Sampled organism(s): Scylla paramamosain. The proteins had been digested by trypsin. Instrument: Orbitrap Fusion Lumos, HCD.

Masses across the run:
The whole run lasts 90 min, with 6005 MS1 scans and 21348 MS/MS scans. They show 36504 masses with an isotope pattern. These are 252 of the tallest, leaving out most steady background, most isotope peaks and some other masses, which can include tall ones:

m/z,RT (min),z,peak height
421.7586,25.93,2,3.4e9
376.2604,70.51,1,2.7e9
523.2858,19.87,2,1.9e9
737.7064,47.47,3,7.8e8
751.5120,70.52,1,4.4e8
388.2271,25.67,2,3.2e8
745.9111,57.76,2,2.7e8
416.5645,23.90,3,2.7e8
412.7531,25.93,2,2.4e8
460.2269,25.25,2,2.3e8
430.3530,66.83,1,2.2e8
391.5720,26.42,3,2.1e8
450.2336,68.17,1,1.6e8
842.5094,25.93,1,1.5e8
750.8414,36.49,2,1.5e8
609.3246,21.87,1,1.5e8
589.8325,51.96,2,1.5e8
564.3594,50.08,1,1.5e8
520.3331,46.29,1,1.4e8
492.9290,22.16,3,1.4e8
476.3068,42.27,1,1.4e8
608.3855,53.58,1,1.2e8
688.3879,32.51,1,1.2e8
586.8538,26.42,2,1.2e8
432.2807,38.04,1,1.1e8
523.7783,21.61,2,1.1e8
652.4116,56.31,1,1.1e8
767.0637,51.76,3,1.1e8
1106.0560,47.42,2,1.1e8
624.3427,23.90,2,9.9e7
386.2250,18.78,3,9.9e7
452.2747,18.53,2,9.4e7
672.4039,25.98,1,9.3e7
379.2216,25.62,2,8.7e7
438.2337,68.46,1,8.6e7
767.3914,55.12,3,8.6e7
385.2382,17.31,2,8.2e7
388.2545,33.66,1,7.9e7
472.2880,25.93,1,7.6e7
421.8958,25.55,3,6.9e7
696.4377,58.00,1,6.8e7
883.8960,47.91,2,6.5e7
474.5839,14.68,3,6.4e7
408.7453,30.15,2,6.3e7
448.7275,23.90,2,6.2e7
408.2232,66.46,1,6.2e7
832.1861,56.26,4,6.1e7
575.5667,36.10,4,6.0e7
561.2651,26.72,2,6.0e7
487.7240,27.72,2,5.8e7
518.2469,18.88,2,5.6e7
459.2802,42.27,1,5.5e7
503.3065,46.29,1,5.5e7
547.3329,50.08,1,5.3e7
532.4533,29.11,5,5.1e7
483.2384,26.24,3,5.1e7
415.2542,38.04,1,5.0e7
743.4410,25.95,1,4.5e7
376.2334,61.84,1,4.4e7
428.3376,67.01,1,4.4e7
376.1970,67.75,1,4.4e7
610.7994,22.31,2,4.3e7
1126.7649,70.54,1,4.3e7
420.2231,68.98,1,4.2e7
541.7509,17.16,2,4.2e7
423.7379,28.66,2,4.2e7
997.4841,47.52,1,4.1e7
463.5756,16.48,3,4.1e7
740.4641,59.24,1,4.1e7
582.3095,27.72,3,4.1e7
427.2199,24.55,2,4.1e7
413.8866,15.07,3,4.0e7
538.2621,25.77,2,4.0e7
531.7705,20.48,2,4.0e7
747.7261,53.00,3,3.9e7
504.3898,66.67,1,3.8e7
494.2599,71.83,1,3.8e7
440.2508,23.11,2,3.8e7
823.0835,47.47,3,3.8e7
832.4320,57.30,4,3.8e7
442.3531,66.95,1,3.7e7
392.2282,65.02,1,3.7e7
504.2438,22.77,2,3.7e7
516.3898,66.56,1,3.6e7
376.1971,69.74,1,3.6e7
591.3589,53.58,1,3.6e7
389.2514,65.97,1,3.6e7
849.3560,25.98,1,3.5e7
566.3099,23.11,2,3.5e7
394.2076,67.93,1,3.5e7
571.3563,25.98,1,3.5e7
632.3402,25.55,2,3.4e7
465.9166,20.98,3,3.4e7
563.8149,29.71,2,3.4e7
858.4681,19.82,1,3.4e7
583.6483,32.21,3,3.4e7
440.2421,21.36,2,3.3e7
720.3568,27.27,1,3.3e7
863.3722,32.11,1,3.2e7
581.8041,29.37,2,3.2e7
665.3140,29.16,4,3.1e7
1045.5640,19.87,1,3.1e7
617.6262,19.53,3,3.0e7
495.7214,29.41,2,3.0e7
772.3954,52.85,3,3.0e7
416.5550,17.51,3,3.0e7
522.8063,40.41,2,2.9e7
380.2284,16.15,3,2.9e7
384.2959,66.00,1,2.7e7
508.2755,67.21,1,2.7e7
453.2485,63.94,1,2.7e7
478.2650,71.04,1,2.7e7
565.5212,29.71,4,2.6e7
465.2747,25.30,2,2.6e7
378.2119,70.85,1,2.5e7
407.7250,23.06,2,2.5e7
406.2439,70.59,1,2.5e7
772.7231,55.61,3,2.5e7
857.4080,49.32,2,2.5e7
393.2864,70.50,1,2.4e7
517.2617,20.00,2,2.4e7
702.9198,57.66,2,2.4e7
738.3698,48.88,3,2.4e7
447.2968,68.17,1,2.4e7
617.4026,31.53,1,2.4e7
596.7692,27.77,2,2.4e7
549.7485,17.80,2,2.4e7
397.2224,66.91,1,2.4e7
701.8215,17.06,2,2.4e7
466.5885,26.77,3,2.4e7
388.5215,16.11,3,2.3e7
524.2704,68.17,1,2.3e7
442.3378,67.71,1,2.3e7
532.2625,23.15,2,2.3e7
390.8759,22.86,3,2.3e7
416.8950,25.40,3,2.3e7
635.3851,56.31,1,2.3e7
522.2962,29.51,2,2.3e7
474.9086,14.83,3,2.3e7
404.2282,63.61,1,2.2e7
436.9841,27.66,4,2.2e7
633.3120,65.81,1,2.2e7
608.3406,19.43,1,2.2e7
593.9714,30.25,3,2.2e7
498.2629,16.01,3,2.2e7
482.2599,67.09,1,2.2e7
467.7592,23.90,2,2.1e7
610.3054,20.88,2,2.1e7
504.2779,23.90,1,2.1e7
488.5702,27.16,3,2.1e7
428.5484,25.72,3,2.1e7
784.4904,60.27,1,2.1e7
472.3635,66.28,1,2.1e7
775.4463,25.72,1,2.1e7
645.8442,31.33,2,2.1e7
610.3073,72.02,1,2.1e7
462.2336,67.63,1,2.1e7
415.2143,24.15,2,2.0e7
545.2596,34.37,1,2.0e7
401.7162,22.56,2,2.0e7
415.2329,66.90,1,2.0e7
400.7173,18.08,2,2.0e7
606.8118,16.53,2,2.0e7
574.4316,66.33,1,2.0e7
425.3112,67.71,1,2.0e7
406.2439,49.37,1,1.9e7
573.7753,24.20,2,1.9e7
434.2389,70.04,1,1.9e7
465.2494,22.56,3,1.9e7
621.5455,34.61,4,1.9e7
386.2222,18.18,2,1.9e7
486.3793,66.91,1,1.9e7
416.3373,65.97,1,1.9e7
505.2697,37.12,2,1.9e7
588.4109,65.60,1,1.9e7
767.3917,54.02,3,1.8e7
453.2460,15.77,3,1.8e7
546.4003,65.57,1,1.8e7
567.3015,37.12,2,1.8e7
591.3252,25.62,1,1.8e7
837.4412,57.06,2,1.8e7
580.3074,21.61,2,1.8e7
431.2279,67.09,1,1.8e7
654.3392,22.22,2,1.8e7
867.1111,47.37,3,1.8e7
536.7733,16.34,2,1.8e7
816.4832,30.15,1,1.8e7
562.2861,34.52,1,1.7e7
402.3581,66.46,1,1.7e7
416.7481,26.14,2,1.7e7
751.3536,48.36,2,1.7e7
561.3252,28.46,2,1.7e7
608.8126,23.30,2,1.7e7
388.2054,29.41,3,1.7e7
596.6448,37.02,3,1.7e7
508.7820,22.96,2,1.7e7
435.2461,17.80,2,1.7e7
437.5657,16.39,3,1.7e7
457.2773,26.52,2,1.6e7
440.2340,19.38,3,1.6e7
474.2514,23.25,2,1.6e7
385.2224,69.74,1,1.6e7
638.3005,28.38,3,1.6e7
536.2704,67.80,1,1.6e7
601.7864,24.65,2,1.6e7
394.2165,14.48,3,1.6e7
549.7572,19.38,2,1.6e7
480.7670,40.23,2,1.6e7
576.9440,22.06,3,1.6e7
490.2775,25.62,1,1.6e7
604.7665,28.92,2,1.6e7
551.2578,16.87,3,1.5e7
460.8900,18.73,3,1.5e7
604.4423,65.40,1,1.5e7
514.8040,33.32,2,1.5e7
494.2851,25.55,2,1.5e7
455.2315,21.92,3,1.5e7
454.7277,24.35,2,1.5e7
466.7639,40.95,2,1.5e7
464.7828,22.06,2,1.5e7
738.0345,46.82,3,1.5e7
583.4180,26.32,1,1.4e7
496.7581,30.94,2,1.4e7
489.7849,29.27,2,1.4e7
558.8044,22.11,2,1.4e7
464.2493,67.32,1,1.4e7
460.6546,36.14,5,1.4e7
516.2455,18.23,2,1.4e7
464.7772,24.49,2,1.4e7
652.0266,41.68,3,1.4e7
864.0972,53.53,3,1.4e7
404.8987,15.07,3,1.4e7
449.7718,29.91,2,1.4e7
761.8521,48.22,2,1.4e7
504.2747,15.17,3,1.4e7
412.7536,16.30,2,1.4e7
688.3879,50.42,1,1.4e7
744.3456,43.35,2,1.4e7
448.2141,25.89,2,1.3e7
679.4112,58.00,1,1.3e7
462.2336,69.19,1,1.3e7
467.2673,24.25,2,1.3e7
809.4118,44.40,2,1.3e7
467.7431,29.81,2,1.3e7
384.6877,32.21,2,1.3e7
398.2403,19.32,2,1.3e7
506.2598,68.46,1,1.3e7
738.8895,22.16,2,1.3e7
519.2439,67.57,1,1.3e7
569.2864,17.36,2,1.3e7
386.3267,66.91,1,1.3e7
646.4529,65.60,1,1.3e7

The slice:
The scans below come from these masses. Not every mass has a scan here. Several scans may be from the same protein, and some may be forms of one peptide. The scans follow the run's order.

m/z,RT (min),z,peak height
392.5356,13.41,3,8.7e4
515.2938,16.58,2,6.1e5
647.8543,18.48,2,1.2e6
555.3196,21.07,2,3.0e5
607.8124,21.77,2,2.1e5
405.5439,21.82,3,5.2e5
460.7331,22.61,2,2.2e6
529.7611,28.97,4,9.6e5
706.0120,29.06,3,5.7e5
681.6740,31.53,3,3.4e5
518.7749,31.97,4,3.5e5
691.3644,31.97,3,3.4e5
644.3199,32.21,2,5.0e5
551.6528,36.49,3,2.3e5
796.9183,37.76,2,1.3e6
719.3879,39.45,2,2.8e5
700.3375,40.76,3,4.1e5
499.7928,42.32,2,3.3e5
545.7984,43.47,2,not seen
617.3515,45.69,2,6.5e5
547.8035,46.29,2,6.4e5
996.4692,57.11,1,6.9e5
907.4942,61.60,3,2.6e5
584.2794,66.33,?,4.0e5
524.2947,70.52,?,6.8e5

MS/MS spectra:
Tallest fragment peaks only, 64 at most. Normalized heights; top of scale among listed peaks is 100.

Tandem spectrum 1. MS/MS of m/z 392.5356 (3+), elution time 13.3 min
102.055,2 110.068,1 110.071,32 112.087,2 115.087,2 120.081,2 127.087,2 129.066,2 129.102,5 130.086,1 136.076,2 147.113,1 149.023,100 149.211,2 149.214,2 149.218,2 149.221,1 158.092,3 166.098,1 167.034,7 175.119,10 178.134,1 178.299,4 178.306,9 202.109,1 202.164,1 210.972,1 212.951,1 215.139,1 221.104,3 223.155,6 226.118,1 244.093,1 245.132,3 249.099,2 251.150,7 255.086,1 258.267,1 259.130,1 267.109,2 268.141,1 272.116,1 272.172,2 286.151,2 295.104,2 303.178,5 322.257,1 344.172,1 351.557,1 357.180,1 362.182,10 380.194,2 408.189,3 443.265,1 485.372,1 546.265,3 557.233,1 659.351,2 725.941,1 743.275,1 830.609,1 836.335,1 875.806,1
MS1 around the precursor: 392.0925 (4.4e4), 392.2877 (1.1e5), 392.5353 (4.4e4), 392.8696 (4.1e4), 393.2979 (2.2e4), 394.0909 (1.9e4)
Top hit: HLEHLNEQR (0.99)
Interpreted peaks: 102.055 E immonium; 110.071 H immonium; 112.087 R-NH3 immonium; 158.092 y1-NH3; 175.119 y1; 223.155 a2; 251.150 b2; 259.130 b4++; 286.151 y2-NH3; 303.178 y2; 357.180 internal LNE; 362.182 b3-H2O; 380.194 b3; 546.265 y4; 659.351 y5

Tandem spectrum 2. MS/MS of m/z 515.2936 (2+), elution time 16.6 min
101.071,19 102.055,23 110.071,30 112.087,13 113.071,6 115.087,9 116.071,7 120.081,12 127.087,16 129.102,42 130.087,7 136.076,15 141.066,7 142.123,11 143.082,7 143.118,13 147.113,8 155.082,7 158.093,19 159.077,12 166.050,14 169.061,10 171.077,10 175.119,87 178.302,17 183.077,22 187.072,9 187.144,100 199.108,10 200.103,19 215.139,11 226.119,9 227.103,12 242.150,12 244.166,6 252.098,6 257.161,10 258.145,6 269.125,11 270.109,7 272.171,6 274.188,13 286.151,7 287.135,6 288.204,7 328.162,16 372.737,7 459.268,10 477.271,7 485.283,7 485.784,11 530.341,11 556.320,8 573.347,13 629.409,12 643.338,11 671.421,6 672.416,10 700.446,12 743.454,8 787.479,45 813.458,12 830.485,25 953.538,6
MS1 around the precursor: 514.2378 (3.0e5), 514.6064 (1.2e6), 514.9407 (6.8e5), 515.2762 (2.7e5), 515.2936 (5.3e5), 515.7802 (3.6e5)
Top hit: AQSAVNK[Carbamyl]IR (0.85)
Interpreted peaks: 101.071 Q immonium; 112.087 R-NH3 immonium; 158.093 y1-NH3; 175.119 y1; 183.077 b2-NH3; 200.103 b2; 258.145 internal SAV; 269.125 b3-H2O; 270.109 b3-NH3; 287.135 b3; 288.204 y2; 556.320 y4-NH3; 573.347 y4; 672.416 y5; 743.454 y6; 813.458 y7-NH3; 830.485 y7

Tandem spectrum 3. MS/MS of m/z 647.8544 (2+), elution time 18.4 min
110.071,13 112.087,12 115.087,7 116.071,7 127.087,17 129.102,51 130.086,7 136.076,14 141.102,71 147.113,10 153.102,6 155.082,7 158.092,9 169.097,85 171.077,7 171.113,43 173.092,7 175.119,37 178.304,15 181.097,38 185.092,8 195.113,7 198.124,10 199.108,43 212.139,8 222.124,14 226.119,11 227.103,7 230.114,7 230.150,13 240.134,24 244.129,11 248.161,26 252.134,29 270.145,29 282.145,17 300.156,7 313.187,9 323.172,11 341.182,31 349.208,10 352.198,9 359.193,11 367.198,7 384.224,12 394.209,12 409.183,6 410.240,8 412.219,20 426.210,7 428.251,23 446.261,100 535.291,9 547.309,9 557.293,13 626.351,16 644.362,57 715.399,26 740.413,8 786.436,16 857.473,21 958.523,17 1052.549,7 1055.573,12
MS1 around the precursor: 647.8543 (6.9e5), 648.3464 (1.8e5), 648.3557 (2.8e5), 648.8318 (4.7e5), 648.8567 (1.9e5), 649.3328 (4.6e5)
Top hit: APAPTAAAPTPTTK (0.99)
Interpreted peaks: 129.102 y1-H2O; 130.086 y1-NH3; 141.102 a2; 147.113 y1; 155.082 internal TA-H2O; 169.097 b2; 171.113 internal PT-CO; 173.092 internal TA; 181.097 internal PT-H2O; 199.108 internal PT; 212.139 a3; 222.124 b3-H2O; 226.119 internal TAA-H2O; 230.150 y2-H2O; 240.134 b3; 244.129 internal TAA; 248.161 y2; 252.134 internal APT-H2O; 270.145 internal APT; 282.145 internal TPT-H2O; 300.156 internal TPT; 341.182 internal APTA; 349.208 y3; 367.198 internal PAPT; 412.219 internal PTAAA; 428.251 y4-H2O; 446.261 y4; 547.309 y5; 626.351 y6-H2O; 644.362 y6; 715.399 y7; 786.436 y8; 857.473 y9; 958.523 y10; 1055.573 y11

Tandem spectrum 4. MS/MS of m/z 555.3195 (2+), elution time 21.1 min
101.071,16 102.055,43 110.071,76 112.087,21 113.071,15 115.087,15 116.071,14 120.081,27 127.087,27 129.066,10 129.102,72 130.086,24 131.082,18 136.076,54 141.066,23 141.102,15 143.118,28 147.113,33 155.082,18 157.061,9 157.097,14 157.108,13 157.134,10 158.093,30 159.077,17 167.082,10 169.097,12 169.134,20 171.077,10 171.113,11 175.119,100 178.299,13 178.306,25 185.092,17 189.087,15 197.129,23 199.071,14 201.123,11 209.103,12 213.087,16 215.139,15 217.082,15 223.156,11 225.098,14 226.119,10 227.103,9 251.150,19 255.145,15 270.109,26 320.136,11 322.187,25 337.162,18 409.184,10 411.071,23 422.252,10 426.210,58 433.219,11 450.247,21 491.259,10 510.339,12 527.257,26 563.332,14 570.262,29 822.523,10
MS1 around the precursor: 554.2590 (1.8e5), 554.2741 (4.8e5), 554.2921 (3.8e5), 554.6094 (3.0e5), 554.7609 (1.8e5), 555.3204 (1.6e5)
Top hit: ASEIQAHLIK (0.90)
Interpreted peaks: 101.071 Q immonium; 102.055 E immonium; 110.071 H immonium; 129.102 y1-H2O; 130.086 y1-NH3; 131.082 a2; 141.066 b2-H2O; 147.113 y1; 159.077 b2; 270.109 b3-H2O; 510.339 y4; 822.523 y7

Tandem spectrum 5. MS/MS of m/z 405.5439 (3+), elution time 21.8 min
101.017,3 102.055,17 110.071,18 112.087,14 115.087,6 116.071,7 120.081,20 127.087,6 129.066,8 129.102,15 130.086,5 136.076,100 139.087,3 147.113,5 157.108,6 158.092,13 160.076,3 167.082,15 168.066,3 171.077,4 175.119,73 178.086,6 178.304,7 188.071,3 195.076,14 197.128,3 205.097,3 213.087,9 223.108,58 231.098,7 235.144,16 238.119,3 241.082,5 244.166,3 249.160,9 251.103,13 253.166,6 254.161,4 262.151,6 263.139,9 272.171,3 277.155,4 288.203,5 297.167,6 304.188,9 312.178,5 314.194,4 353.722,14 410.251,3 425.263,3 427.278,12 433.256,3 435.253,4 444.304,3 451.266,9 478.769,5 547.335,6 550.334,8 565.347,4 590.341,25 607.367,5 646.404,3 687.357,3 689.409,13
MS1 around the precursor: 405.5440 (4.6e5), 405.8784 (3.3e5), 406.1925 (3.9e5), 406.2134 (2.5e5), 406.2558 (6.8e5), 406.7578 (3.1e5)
Top hit: EESYVYLRR (0.99)
Interpreted peaks: 102.055 a1; 112.087 R-NH3 immonium; 136.076 Y immonium; 157.108 y1-H2O; 158.092 y1-NH3; 175.119 y1; 223.108 internal SY-CO; 231.098 a2; 235.144 internal YV-CO; 241.082 b2-H2O; 249.160 internal YL-CO; 251.103 internal SY; 263.139 internal YV; 277.155 internal YL; 304.188 y4++; 314.194 y2-NH3; 353.722 y5++; 427.278 y3-NH3; 433.256 internal YLR; 435.253 y6++; 444.304 y3; 478.769 y7++; 590.341 y4-NH3; 607.367 y4; 689.409 y5-NH3

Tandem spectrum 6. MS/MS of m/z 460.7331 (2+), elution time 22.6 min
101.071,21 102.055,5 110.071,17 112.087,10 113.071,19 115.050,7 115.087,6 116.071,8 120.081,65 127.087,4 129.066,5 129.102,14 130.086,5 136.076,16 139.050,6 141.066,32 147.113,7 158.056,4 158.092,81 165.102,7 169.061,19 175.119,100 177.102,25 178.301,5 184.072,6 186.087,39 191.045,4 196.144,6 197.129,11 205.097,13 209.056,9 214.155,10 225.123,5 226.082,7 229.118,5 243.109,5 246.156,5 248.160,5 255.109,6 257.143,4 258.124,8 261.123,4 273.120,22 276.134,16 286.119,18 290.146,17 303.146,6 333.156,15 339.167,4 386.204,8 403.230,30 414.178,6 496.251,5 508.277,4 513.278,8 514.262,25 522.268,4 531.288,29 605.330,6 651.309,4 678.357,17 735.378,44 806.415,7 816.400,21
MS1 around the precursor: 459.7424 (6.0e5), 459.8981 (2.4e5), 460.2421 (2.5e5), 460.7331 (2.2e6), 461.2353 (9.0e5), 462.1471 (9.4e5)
Top hit: NAGFQIDR (0.99)
Interpreted peaks: 101.071 Q immonium; 112.087 R-NH3 immonium; 120.081 F immonium; 129.066 internal AG; 158.092 a2; 169.061 b2-NH3; 175.119 y1; 177.102 internal GF-CO; 186.087 b2; 205.097 internal GF; 226.082 b3-NH3; 229.118 internal ID; 243.109 b3; 257.143 y4-H2O++; 273.120 y2-NH3; 276.134 internal FQ; 290.146 y2; 333.156 internal GFQ; 386.204 y3-NH3; 403.230 y3; 513.278 y4-H2O; 514.262 y4-NH3; 531.288 y4; 678.357 y5; 735.378 y6; 806.415 y7

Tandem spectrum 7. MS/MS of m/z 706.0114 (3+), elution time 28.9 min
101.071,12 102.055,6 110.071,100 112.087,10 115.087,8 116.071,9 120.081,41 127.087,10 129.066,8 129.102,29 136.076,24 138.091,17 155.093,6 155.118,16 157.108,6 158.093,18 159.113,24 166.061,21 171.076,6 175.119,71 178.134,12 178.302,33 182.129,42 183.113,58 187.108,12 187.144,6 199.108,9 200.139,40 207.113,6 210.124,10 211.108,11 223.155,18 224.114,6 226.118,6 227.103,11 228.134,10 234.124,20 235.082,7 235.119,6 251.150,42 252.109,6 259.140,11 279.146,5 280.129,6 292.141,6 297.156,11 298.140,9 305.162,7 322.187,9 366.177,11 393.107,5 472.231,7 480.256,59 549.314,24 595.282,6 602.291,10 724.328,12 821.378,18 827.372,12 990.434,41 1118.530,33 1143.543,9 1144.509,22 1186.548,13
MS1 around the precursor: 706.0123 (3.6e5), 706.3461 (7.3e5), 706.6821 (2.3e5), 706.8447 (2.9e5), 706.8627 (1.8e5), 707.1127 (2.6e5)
Top hit: QVSVFTNHPERPEDGFTR (0.90)
Interpreted peaks: 101.071 a1; 102.055 E immonium; 110.071 H immonium; 112.087 R-NH3 immonium; 120.081 F immonium; 157.108 y1-H2O; 158.093 y1-NH3; 175.119 y1; 200.139 a2; 210.124 b2-H2O; 211.108 b2-NH3; 228.134 b2; 259.140 y2-NH3; 297.156 b3-H2O; 480.256 y4; 595.282 y5; 602.291 y10++; 724.328 y6; 821.378 y7; 1186.548 y10-NH3

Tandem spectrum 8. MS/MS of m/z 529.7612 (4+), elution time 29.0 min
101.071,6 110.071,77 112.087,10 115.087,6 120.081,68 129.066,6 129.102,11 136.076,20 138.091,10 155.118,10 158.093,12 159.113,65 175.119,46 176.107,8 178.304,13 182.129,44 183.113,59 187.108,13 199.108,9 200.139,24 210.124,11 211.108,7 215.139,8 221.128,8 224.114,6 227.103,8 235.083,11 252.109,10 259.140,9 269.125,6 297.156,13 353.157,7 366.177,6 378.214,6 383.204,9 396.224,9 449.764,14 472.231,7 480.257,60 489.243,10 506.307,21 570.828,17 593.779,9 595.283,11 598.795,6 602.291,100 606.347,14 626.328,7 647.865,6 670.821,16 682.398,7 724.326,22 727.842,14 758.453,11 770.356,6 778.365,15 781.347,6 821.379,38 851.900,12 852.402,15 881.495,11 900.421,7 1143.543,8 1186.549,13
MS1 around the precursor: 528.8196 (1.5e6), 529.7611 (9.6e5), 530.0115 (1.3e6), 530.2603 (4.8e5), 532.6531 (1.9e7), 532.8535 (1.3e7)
The same neutral mass as scan 7, in a different charge state and at about the same time. Recurring here: that scan's y1, y4, y5, y6, y7 and y10++.
Top hit: QVSVFTNHPERPEDGFTR (0.99)
Interpreted peaks: 101.071 a1; 110.071 H immonium; 112.087 R-NH3 immonium; 120.081 F immonium; 158.093 y1-NH3; 159.113 internal VS-CO; 175.119 y1; 187.108 internal VS; 199.108 internal PE-CO; 200.139 a2; 210.124 b2-H2O; 211.108 b2-NH3; 224.114 internal NH-CO; 227.103 internal PE; 252.109 internal NH; 259.140 y2-NH3; 297.156 b3-H2O; 353.157 internal TNH; 383.204 internal PER; 396.224 b4-H2O; 480.257 y4; 489.243 y8++; 593.779 y10-NH3++; 595.283 y5; 602.291 y10++; 670.821 y11++; 724.326 y6; 727.842 y12++; 778.365 y13++; 821.379 y7; 851.900 y14++; 852.402 y14++ isotope; 1186.549 y10-NH3

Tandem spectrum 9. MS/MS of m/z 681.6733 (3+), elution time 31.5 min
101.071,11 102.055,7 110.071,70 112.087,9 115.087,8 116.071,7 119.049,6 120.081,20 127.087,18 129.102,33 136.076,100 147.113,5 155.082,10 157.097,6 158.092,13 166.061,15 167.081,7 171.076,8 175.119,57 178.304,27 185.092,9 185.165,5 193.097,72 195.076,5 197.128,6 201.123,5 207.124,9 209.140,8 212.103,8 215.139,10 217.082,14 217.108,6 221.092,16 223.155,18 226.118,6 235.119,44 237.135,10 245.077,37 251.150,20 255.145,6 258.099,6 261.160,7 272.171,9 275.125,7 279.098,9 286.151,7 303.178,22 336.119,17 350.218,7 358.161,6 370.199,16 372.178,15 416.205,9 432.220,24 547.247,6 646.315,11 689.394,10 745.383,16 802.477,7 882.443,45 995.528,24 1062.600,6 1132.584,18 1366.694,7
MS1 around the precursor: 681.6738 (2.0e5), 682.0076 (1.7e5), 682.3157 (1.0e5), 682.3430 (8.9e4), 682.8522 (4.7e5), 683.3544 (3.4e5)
Top hit: GYDELVPHHIHVVDEQR (0.99)
Interpreted peaks: 101.071 Q immonium; 102.055 E immonium; 110.071 H immonium; 112.087 R-NH3 immonium; 136.076 Y immonium; 158.092 y1-NH3; 175.119 y1; 193.097 a2; 197.128 internal VP; 207.124 internal PH-CO; 209.140 internal HV-CO; 217.082 internal DE-CO; 221.092 b2; 223.155 internal HI-CO; 235.119 internal PH; 237.135 internal HV; 245.077 internal DE; 251.150 internal HI; 275.125 internal HH; 279.098 internal YD; 286.151 y2-NH3; 303.178 y2; 336.119 b3; 350.218 internal IHV; 358.161 internal DEL; 372.178 internal PHH; 432.220 y3; 547.247 y4; 646.315 y5; 745.383 y6; 882.443 y7; 995.528 y8; 1132.584 y9; 1366.694 y11

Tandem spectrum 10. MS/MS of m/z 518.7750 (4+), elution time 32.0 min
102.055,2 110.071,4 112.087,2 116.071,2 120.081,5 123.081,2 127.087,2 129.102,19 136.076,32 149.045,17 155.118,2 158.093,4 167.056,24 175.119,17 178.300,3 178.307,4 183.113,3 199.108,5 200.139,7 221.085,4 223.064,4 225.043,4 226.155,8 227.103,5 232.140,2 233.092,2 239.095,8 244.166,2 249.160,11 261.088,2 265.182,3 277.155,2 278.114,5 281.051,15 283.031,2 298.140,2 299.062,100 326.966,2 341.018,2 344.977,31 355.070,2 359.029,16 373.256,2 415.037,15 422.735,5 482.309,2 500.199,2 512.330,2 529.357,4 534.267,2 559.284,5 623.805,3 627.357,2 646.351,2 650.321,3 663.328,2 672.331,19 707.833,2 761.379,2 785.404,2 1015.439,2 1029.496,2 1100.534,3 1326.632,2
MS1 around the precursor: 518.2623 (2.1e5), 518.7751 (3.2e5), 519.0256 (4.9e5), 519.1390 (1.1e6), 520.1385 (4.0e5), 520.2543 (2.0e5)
Top hit: LYNLPKPEASDEADRVVR (0.90)
Interpreted peaks: 102.055 E immonium; 112.087 R-NH3 immonium; 136.076 Y immonium; 158.093 y1-NH3; 175.119 y1; 249.160 a2; 265.182 y4++; 277.155 b2; 298.140 internal PEA; 373.256 y3; 422.735 y7++; 500.199 internal PEASD; 512.330 y4-NH3; 529.357 y4; 559.284 y10++; 623.805 y11++; 627.357 y5-NH3; 663.328 y12-H2O++; 672.331 y12++; 1029.496 y9-NH3; 1100.534 y10-NH3; 1326.632 y12-NH3

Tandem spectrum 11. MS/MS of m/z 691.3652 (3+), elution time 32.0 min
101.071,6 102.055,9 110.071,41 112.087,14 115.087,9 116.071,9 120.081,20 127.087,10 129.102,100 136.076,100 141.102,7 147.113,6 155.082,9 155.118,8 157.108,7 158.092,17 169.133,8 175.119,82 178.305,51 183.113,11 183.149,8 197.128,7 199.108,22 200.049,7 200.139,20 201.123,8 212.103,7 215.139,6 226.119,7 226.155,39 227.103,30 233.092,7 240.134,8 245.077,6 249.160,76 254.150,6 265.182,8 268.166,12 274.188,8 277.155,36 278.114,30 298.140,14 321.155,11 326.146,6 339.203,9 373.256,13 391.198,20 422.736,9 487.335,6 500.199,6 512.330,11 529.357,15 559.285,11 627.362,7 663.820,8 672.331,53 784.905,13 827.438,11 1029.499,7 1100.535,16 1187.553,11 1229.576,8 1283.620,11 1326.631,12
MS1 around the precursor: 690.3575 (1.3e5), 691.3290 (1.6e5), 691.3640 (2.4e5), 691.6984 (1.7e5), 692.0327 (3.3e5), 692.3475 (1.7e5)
Same neutral mass as scan 10, in a different charge state and at about the same time. The peaks in common include scan 10's b2, y1, y3, y4, y4++, y7++, y10++ and y12++.
Top hit: LYNLPKPEASDEADRVVR (0.99)
Interpreted peaks: 102.055 E immonium; 112.087 R-NH3 immonium; 136.076 Y immonium; 157.108 y1-H2O; 158.092 y1-NH3; 175.119 y1; 199.108 internal PE-CO; 226.155 internal PK; 227.103 internal PE; 245.077 internal DE; 249.160 a2; 265.182 y4++; 274.188 y2; 277.155 b2; 278.114 internal YN; 298.140 internal PEA; 373.256 y3; 391.198 b3; 422.736 y7++; 500.199 internal PEASD; 512.330 y4-NH3; 529.357 y4; 559.285 y10++; 627.362 y5-NH3; 663.820 y12-NH3++; 672.331 y12++; 784.905 y14++; 827.438 y7-NH3; 1029.499 y9-NH3; 1100.535 y10-NH3; 1229.576 y11-NH3; 1326.631 y12-NH3

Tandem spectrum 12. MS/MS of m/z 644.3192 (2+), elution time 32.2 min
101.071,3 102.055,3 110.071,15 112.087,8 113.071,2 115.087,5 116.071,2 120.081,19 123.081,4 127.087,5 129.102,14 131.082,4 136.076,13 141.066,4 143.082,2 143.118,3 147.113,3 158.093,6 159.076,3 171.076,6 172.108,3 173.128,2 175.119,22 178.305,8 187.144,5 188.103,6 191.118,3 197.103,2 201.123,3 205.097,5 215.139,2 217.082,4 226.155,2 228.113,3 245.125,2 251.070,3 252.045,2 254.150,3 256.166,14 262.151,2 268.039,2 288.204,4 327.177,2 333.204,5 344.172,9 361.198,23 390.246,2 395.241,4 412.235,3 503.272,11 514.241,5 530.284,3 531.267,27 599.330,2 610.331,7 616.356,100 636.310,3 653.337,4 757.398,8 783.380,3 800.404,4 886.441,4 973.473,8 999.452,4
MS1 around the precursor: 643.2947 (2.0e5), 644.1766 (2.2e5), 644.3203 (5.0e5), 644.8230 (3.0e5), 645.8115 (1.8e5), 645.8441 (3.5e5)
Top hit: no reliable match

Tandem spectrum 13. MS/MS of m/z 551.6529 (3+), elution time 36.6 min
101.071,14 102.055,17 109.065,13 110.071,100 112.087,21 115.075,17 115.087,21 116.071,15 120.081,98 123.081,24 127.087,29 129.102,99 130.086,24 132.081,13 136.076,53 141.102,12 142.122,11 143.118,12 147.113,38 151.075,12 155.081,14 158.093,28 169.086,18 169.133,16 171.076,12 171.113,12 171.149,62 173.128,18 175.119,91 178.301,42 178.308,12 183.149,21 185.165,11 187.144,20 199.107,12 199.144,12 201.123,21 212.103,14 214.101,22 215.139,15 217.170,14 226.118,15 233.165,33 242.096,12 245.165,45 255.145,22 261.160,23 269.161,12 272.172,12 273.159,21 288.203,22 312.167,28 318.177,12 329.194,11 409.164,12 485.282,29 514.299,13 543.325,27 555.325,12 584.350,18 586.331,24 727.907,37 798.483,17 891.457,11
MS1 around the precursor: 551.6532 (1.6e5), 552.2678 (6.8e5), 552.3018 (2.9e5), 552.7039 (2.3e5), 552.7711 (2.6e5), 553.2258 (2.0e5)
Top hit: VVGTGGRDLTLVGVGPR (0.90)
Interpreted peaks: 112.087 R-NH3 immonium; 158.093 y1-NH3; 171.149 a2; 175.119 y1; 199.144 b2; 255.145 y2-NH3; 272.172 y2; 312.167 y3-NH3; 329.194 y3; 485.282 y5; 584.350 y6; 727.907 y15++; 798.483 y8

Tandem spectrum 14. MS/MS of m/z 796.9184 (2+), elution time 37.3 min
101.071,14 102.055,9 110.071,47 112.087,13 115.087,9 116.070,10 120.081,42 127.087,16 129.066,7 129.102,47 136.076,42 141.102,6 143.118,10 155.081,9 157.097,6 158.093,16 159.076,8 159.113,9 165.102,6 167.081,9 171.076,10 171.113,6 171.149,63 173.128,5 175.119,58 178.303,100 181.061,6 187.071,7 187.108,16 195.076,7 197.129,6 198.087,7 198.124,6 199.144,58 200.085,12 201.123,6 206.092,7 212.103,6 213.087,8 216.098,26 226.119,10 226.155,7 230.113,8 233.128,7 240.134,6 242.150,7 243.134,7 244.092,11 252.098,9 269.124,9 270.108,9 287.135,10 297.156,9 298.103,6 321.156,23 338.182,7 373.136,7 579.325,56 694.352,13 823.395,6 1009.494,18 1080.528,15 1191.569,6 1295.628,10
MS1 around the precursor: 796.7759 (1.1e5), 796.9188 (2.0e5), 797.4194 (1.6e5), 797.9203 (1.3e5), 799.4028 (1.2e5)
Top hit: VVVSQASVEDAGIYR (0.99)
Interpreted peaks: 101.071 Q immonium; 102.055 E immonium; 112.087 R-NH3 immonium; 136.076 Y immonium; 158.093 y1-NH3; 171.149 a2; 175.119 y1; 199.144 b2; 242.150 internal AGI; 244.092 internal DAG; 269.124 internal SQA-H2O; 287.135 internal SQA; 321.156 y2-NH3; 338.182 y2; 373.136 internal EDAG; 579.325 y5; 694.352 y6; 823.395 y7; 1009.494 y9; 1080.528 y10; 1191.569 y11-NH3; 1295.628 y12

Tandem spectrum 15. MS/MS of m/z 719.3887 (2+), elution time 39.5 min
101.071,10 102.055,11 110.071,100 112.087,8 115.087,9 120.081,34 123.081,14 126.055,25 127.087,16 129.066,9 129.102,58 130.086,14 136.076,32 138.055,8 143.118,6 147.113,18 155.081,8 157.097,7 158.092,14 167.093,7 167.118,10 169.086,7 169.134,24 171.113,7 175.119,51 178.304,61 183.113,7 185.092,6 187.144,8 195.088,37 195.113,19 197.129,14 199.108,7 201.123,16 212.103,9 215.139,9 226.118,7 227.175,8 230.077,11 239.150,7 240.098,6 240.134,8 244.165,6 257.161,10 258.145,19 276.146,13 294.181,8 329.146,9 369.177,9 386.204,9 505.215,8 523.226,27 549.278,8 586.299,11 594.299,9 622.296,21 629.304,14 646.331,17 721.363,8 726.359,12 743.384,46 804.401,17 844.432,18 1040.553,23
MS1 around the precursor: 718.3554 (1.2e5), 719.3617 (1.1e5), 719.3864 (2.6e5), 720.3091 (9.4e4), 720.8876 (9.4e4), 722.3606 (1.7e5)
Top hit: HGVNDVVTLVEQK (0.90)
Interpreted peaks: 101.071 Q immonium; 102.055 E immonium; 110.071 H immonium; 129.102 y1-H2O; 130.086 y1-NH3; 147.113 y1; 167.093 a2; 195.088 b2; 257.161 y2-H2O; 258.145 y2-NH3; 276.146 b3-H2O; 329.146 internal VND; 386.204 y3-H2O; 505.215 b5-H2O; 523.226 b5; 594.299 a6; 622.296 b6; 646.331 b12++; 721.363 b7; 804.401 b8-H2O

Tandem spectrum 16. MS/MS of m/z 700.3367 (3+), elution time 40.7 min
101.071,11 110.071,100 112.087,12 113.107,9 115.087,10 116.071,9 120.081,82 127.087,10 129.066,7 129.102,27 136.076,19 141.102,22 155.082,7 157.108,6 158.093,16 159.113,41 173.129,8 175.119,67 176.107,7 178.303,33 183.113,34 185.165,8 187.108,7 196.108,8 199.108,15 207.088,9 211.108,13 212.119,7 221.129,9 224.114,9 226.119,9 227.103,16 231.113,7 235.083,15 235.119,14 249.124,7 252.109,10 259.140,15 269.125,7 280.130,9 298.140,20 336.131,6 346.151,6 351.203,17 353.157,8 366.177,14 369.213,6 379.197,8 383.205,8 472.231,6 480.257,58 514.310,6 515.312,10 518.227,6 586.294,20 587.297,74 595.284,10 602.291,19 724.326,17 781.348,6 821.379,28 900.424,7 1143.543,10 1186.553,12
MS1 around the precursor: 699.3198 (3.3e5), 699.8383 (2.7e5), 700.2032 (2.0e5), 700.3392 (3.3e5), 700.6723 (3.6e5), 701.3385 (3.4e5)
Relative to scan 7, this peptide measures about 17.02 Da lighter. Recurring here: that scan's y1, y4, y5, y6, y7 and y10++. Moved by the same mass: scan 7's b2 to 211.108.
Top hit: [Gln->pyro-Glu]-QVSVFTNHPERPEDGFTR (0.99)
Interpreted peaks: 101.071 Q immonium; 110.071 H immonium; 112.087 R-NH3 immonium; 120.081 F immonium; 157.108 y1-H2O; 158.093 y1-NH3; 159.113 internal VS-CO; 175.119 y1; 183.113 a2; 187.108 internal VS; 199.108 internal PE-CO; 211.108 b2; 212.119 y3++; 221.129 internal FT-CO; 224.114 internal NH-CO; 227.103 internal PE; 231.113 internal FT-H2O; 235.119 internal HP; 249.124 internal FT; 252.109 internal NH; 259.140 y2-NH3; 280.130 b3-H2O; 298.140 b3; 353.157 internal TNH; 379.197 b4-H2O; 383.205 internal PER; 480.257 y4; 595.284 y5; 602.291 y10++; 724.326 y6; 821.379 y7; 1186.553 y10-NH3

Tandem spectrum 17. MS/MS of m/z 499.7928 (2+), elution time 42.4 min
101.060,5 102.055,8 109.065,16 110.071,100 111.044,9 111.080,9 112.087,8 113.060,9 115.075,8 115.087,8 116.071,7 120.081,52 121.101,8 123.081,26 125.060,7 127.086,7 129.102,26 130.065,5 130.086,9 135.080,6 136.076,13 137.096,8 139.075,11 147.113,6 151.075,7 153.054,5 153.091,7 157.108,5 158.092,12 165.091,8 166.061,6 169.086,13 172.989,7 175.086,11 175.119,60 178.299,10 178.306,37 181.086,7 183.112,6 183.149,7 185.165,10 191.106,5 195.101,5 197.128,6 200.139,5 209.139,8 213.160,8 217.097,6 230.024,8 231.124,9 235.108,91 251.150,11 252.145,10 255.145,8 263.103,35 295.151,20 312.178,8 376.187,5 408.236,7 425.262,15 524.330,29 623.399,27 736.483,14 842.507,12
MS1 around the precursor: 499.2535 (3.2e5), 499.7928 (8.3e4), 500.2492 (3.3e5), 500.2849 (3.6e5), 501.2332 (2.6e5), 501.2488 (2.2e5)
Top hit: DFLVVIHR (0.99)
Interpreted peaks: 110.071 H immonium; 112.087 R-NH3 immonium; 120.081 F immonium; 157.108 y1-H2O; 158.092 y1-NH3; 175.119 y1; 185.165 internal LV-CO; 213.160 internal LV; 235.108 a2; 251.150 internal IH; 263.103 b2; 295.151 y2-NH3; 312.178 y2; 376.187 b3; 408.236 y3-NH3; 425.262 y3; 524.330 y4; 623.399 y5; 736.483 y6

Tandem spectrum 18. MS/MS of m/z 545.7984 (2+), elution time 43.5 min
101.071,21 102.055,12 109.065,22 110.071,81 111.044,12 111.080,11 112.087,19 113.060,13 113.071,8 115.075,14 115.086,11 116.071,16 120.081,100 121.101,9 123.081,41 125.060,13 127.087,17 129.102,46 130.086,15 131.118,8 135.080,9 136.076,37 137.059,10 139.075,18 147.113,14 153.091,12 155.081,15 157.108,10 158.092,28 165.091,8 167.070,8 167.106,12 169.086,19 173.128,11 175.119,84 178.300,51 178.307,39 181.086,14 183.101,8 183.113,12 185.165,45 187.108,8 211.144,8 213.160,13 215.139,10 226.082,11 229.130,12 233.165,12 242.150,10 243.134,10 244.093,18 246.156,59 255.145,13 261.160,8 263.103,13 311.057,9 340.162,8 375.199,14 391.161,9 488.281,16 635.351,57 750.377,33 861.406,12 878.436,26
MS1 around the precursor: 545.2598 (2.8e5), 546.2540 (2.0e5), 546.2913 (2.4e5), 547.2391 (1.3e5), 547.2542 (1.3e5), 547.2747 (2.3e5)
Top hit: VLQDFLEAR (0.99)
Interpreted peaks: 101.071 Q immonium; 102.055 E immonium; 112.087 R-NH3 immonium; 120.081 F immonium; 157.108 y1-H2O; 158.092 y1-NH3; 175.119 y1; 185.165 a2; 213.160 b2; 229.130 y2-NH3; 246.156 y2; 375.199 y3; 391.161 internal QDF; 488.281 y4; 635.351 y5; 750.377 y6; 861.406 y7-NH3; 878.436 y7

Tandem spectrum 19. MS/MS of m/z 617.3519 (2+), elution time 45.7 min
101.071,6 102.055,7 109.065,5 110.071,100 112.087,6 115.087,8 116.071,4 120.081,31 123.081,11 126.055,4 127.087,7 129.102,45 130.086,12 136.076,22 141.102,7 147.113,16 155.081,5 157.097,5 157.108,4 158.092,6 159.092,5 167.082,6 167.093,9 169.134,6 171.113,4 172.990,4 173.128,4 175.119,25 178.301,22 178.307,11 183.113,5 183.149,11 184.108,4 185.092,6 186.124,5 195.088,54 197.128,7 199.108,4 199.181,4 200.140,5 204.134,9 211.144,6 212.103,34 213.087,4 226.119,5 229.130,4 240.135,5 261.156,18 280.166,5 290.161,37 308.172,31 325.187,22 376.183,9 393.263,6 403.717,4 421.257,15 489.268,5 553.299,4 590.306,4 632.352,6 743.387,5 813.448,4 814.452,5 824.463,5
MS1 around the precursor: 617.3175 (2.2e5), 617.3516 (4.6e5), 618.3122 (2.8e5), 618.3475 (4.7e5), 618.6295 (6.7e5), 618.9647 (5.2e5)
Top hit: HGLIPNLLDGGK (0.99)
Interpreted peaks: 110.071 H immonium; 129.102 y1-H2O; 130.086 y1-NH3; 147.113 y1; 167.093 a2; 171.113 internal GL; 183.149 internal IP-CO; 184.108 internal PN-CO; 186.124 y2-H2O; 195.088 b2; 204.134 y2; 211.144 internal IP; 212.103 internal PN; 261.156 y3; 290.161 b3-H2O; 308.172 b3; 325.187 internal IPN; 376.183 y4; 393.263 a4; 421.257 b4; 489.268 y5; 553.299 internal PNLLD; 632.352 b6; 813.448 y8

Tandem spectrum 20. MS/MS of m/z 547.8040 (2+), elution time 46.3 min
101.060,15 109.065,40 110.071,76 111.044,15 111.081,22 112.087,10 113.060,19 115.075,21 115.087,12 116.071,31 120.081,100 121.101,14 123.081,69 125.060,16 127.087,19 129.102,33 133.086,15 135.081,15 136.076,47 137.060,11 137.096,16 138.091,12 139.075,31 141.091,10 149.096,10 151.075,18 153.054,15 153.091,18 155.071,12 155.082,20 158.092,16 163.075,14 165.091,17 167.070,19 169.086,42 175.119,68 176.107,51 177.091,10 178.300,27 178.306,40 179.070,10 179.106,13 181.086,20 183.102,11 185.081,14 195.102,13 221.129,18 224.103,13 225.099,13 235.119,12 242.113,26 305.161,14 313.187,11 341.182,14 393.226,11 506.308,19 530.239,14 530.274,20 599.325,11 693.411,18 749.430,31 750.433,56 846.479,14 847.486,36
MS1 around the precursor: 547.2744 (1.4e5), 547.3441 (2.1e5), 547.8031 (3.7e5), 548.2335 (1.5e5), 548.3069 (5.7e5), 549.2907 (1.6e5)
Top hit: FTPGSVIAFR (0.99)
Interpreted peaks: 112.087 R-NH3 immonium; 120.081 F immonium; 158.092 y1-NH3; 175.119 y1; 221.129 a2; 305.161 y2-NH3; 393.226 y3; 506.308 y4; 749.430 y7; 846.479 y8

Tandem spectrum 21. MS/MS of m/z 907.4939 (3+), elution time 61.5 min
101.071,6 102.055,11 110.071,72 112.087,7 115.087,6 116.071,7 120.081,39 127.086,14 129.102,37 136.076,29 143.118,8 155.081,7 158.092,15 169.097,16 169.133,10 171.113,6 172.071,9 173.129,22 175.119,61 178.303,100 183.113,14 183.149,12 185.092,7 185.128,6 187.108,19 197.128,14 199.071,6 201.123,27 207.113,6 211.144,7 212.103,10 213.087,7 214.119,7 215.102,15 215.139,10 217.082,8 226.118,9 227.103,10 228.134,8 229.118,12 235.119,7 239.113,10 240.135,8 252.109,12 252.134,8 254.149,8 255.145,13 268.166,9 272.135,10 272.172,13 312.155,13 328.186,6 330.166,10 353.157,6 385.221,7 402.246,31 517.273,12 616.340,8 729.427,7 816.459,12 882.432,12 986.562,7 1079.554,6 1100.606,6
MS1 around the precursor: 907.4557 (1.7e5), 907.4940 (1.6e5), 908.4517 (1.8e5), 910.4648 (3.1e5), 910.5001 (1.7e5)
Top hit: ISEVTTHNPVLTDIVNGLSLVDLNR isolated at M+1 (0.90)
Interpreted peaks: 102.055 E immonium; 110.071 H immonium; 112.087 R-NH3 immonium; 158.092 y1-NH3; 173.129 a2; 175.119 y1; 183.113 b2-H2O; 201.123 b2; 272.135 y2-NH3; 312.155 b3-H2O; 328.186 internal DIV; 330.166 b3; 353.157 internal THN; 385.221 y3-NH3; 402.246 y3; 517.273 y4; 616.340 y5; 729.427 y6; 816.459 y7; 882.432 b8; 986.562 y9; 1100.606 y10

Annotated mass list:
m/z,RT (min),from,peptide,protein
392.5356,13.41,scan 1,HLEHLNEQR,Glycogen debranching enzyme (A0AAW0SI32)
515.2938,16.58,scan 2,AQSAVNK[Carbamyl]IR,Glycogen debranching enzyme (A0AAW0SI32)
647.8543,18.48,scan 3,APAPTAAAPTPTTK,Glycogen debranching enzyme (A0AAW0SI32)
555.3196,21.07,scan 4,ASEIQAHLIK,Glycogen debranching enzyme (A0AAW0SI32)
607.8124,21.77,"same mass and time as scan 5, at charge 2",EESYVYLRR,Glycogen debranching enzyme (A0AAW0SI32)
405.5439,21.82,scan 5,EESYVYLRR,Glycogen debranching enzyme (A0AAW0SI32)
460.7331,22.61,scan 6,NAGFQIDR,Glycogen debranching enzyme (A0AAW0SI32)
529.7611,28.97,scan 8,QVSVFTNHPERPEDGFTR,Glycogen debranching enzyme (A0AAW0SI32)
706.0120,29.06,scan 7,QVSVFTNHPERPEDGFTR,Glycogen debranching enzyme (A0AAW0SI32)
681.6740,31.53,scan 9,GYDELVPHHIHVVDEQR,Glycogen debranching enzyme (A0AAW0SI32)
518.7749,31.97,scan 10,LYNLPKPEASDEADRVVR,Glycogen debranching enzyme (A0AAW0SI32)
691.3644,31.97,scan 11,LYNLPKPEASDEADRVVR,Glycogen debranching enzyme (A0AAW0SI32)
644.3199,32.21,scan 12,unknown,-
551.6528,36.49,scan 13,VVGTGGRDLTLVGVGPR,Ig-like domain-containing protein (A0AAW0UIV5)
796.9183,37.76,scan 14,VVVSQASVEDAGIYR,Ig-like domain-containing protein (A0AAW0UIV5)
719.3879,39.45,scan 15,HGVNDVVTLVEQK,60S ribosomal protein L7a (A0AAW0U953)
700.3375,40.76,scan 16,[Gln->pyro-Glu]-QVSVFTNHPERPEDGFTR,Glycogen debranching enzyme (A0AAW0SI32)
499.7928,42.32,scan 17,DFLVVIHR,Ig-like domain-containing protein (A0AAW0UIV5)
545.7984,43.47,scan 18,VLQDFLEAR,Uncharacterized protein (A0AAW0SS50)
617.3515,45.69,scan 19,HGLIPNLLDGGK,Glycogen debranching enzyme (A0AAW0SI32)
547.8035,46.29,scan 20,FTPGSVIAFR,Glycogen debranching enzyme (A0AAW0SI32)
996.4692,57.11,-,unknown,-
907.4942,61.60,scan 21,ISEVTTHNPVLTDIVNGLSLVDLNR isolated at M+1,Glycogen debranching enzyme (A0AAW0SI32)
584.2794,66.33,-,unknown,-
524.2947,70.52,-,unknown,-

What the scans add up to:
- Scans 1, 2, 3, 4, 5, 6, 7, 8, 9, 10, 11, 16, 19, 20 and 21: 12 peptides of Glycogen debranching enzyme (O3P69_011987, A0AAW0SI32). These scans cover residues 446-459, 515-532, 837-854, 862-880, 958-966, 1143-1159, 1326-1335, 1342-1350, 1362-1386, 1615-1626 and 1703-1710 of its 1953 residues.
- Scans 13, 14 and 17: 3 peptides of Ig-like domain-containing protein (O3P69_003643, A0AAW0UIV5). These scans cover residues 1807-1814, 2168-2182 and 2280-2296 of its 2621 residues.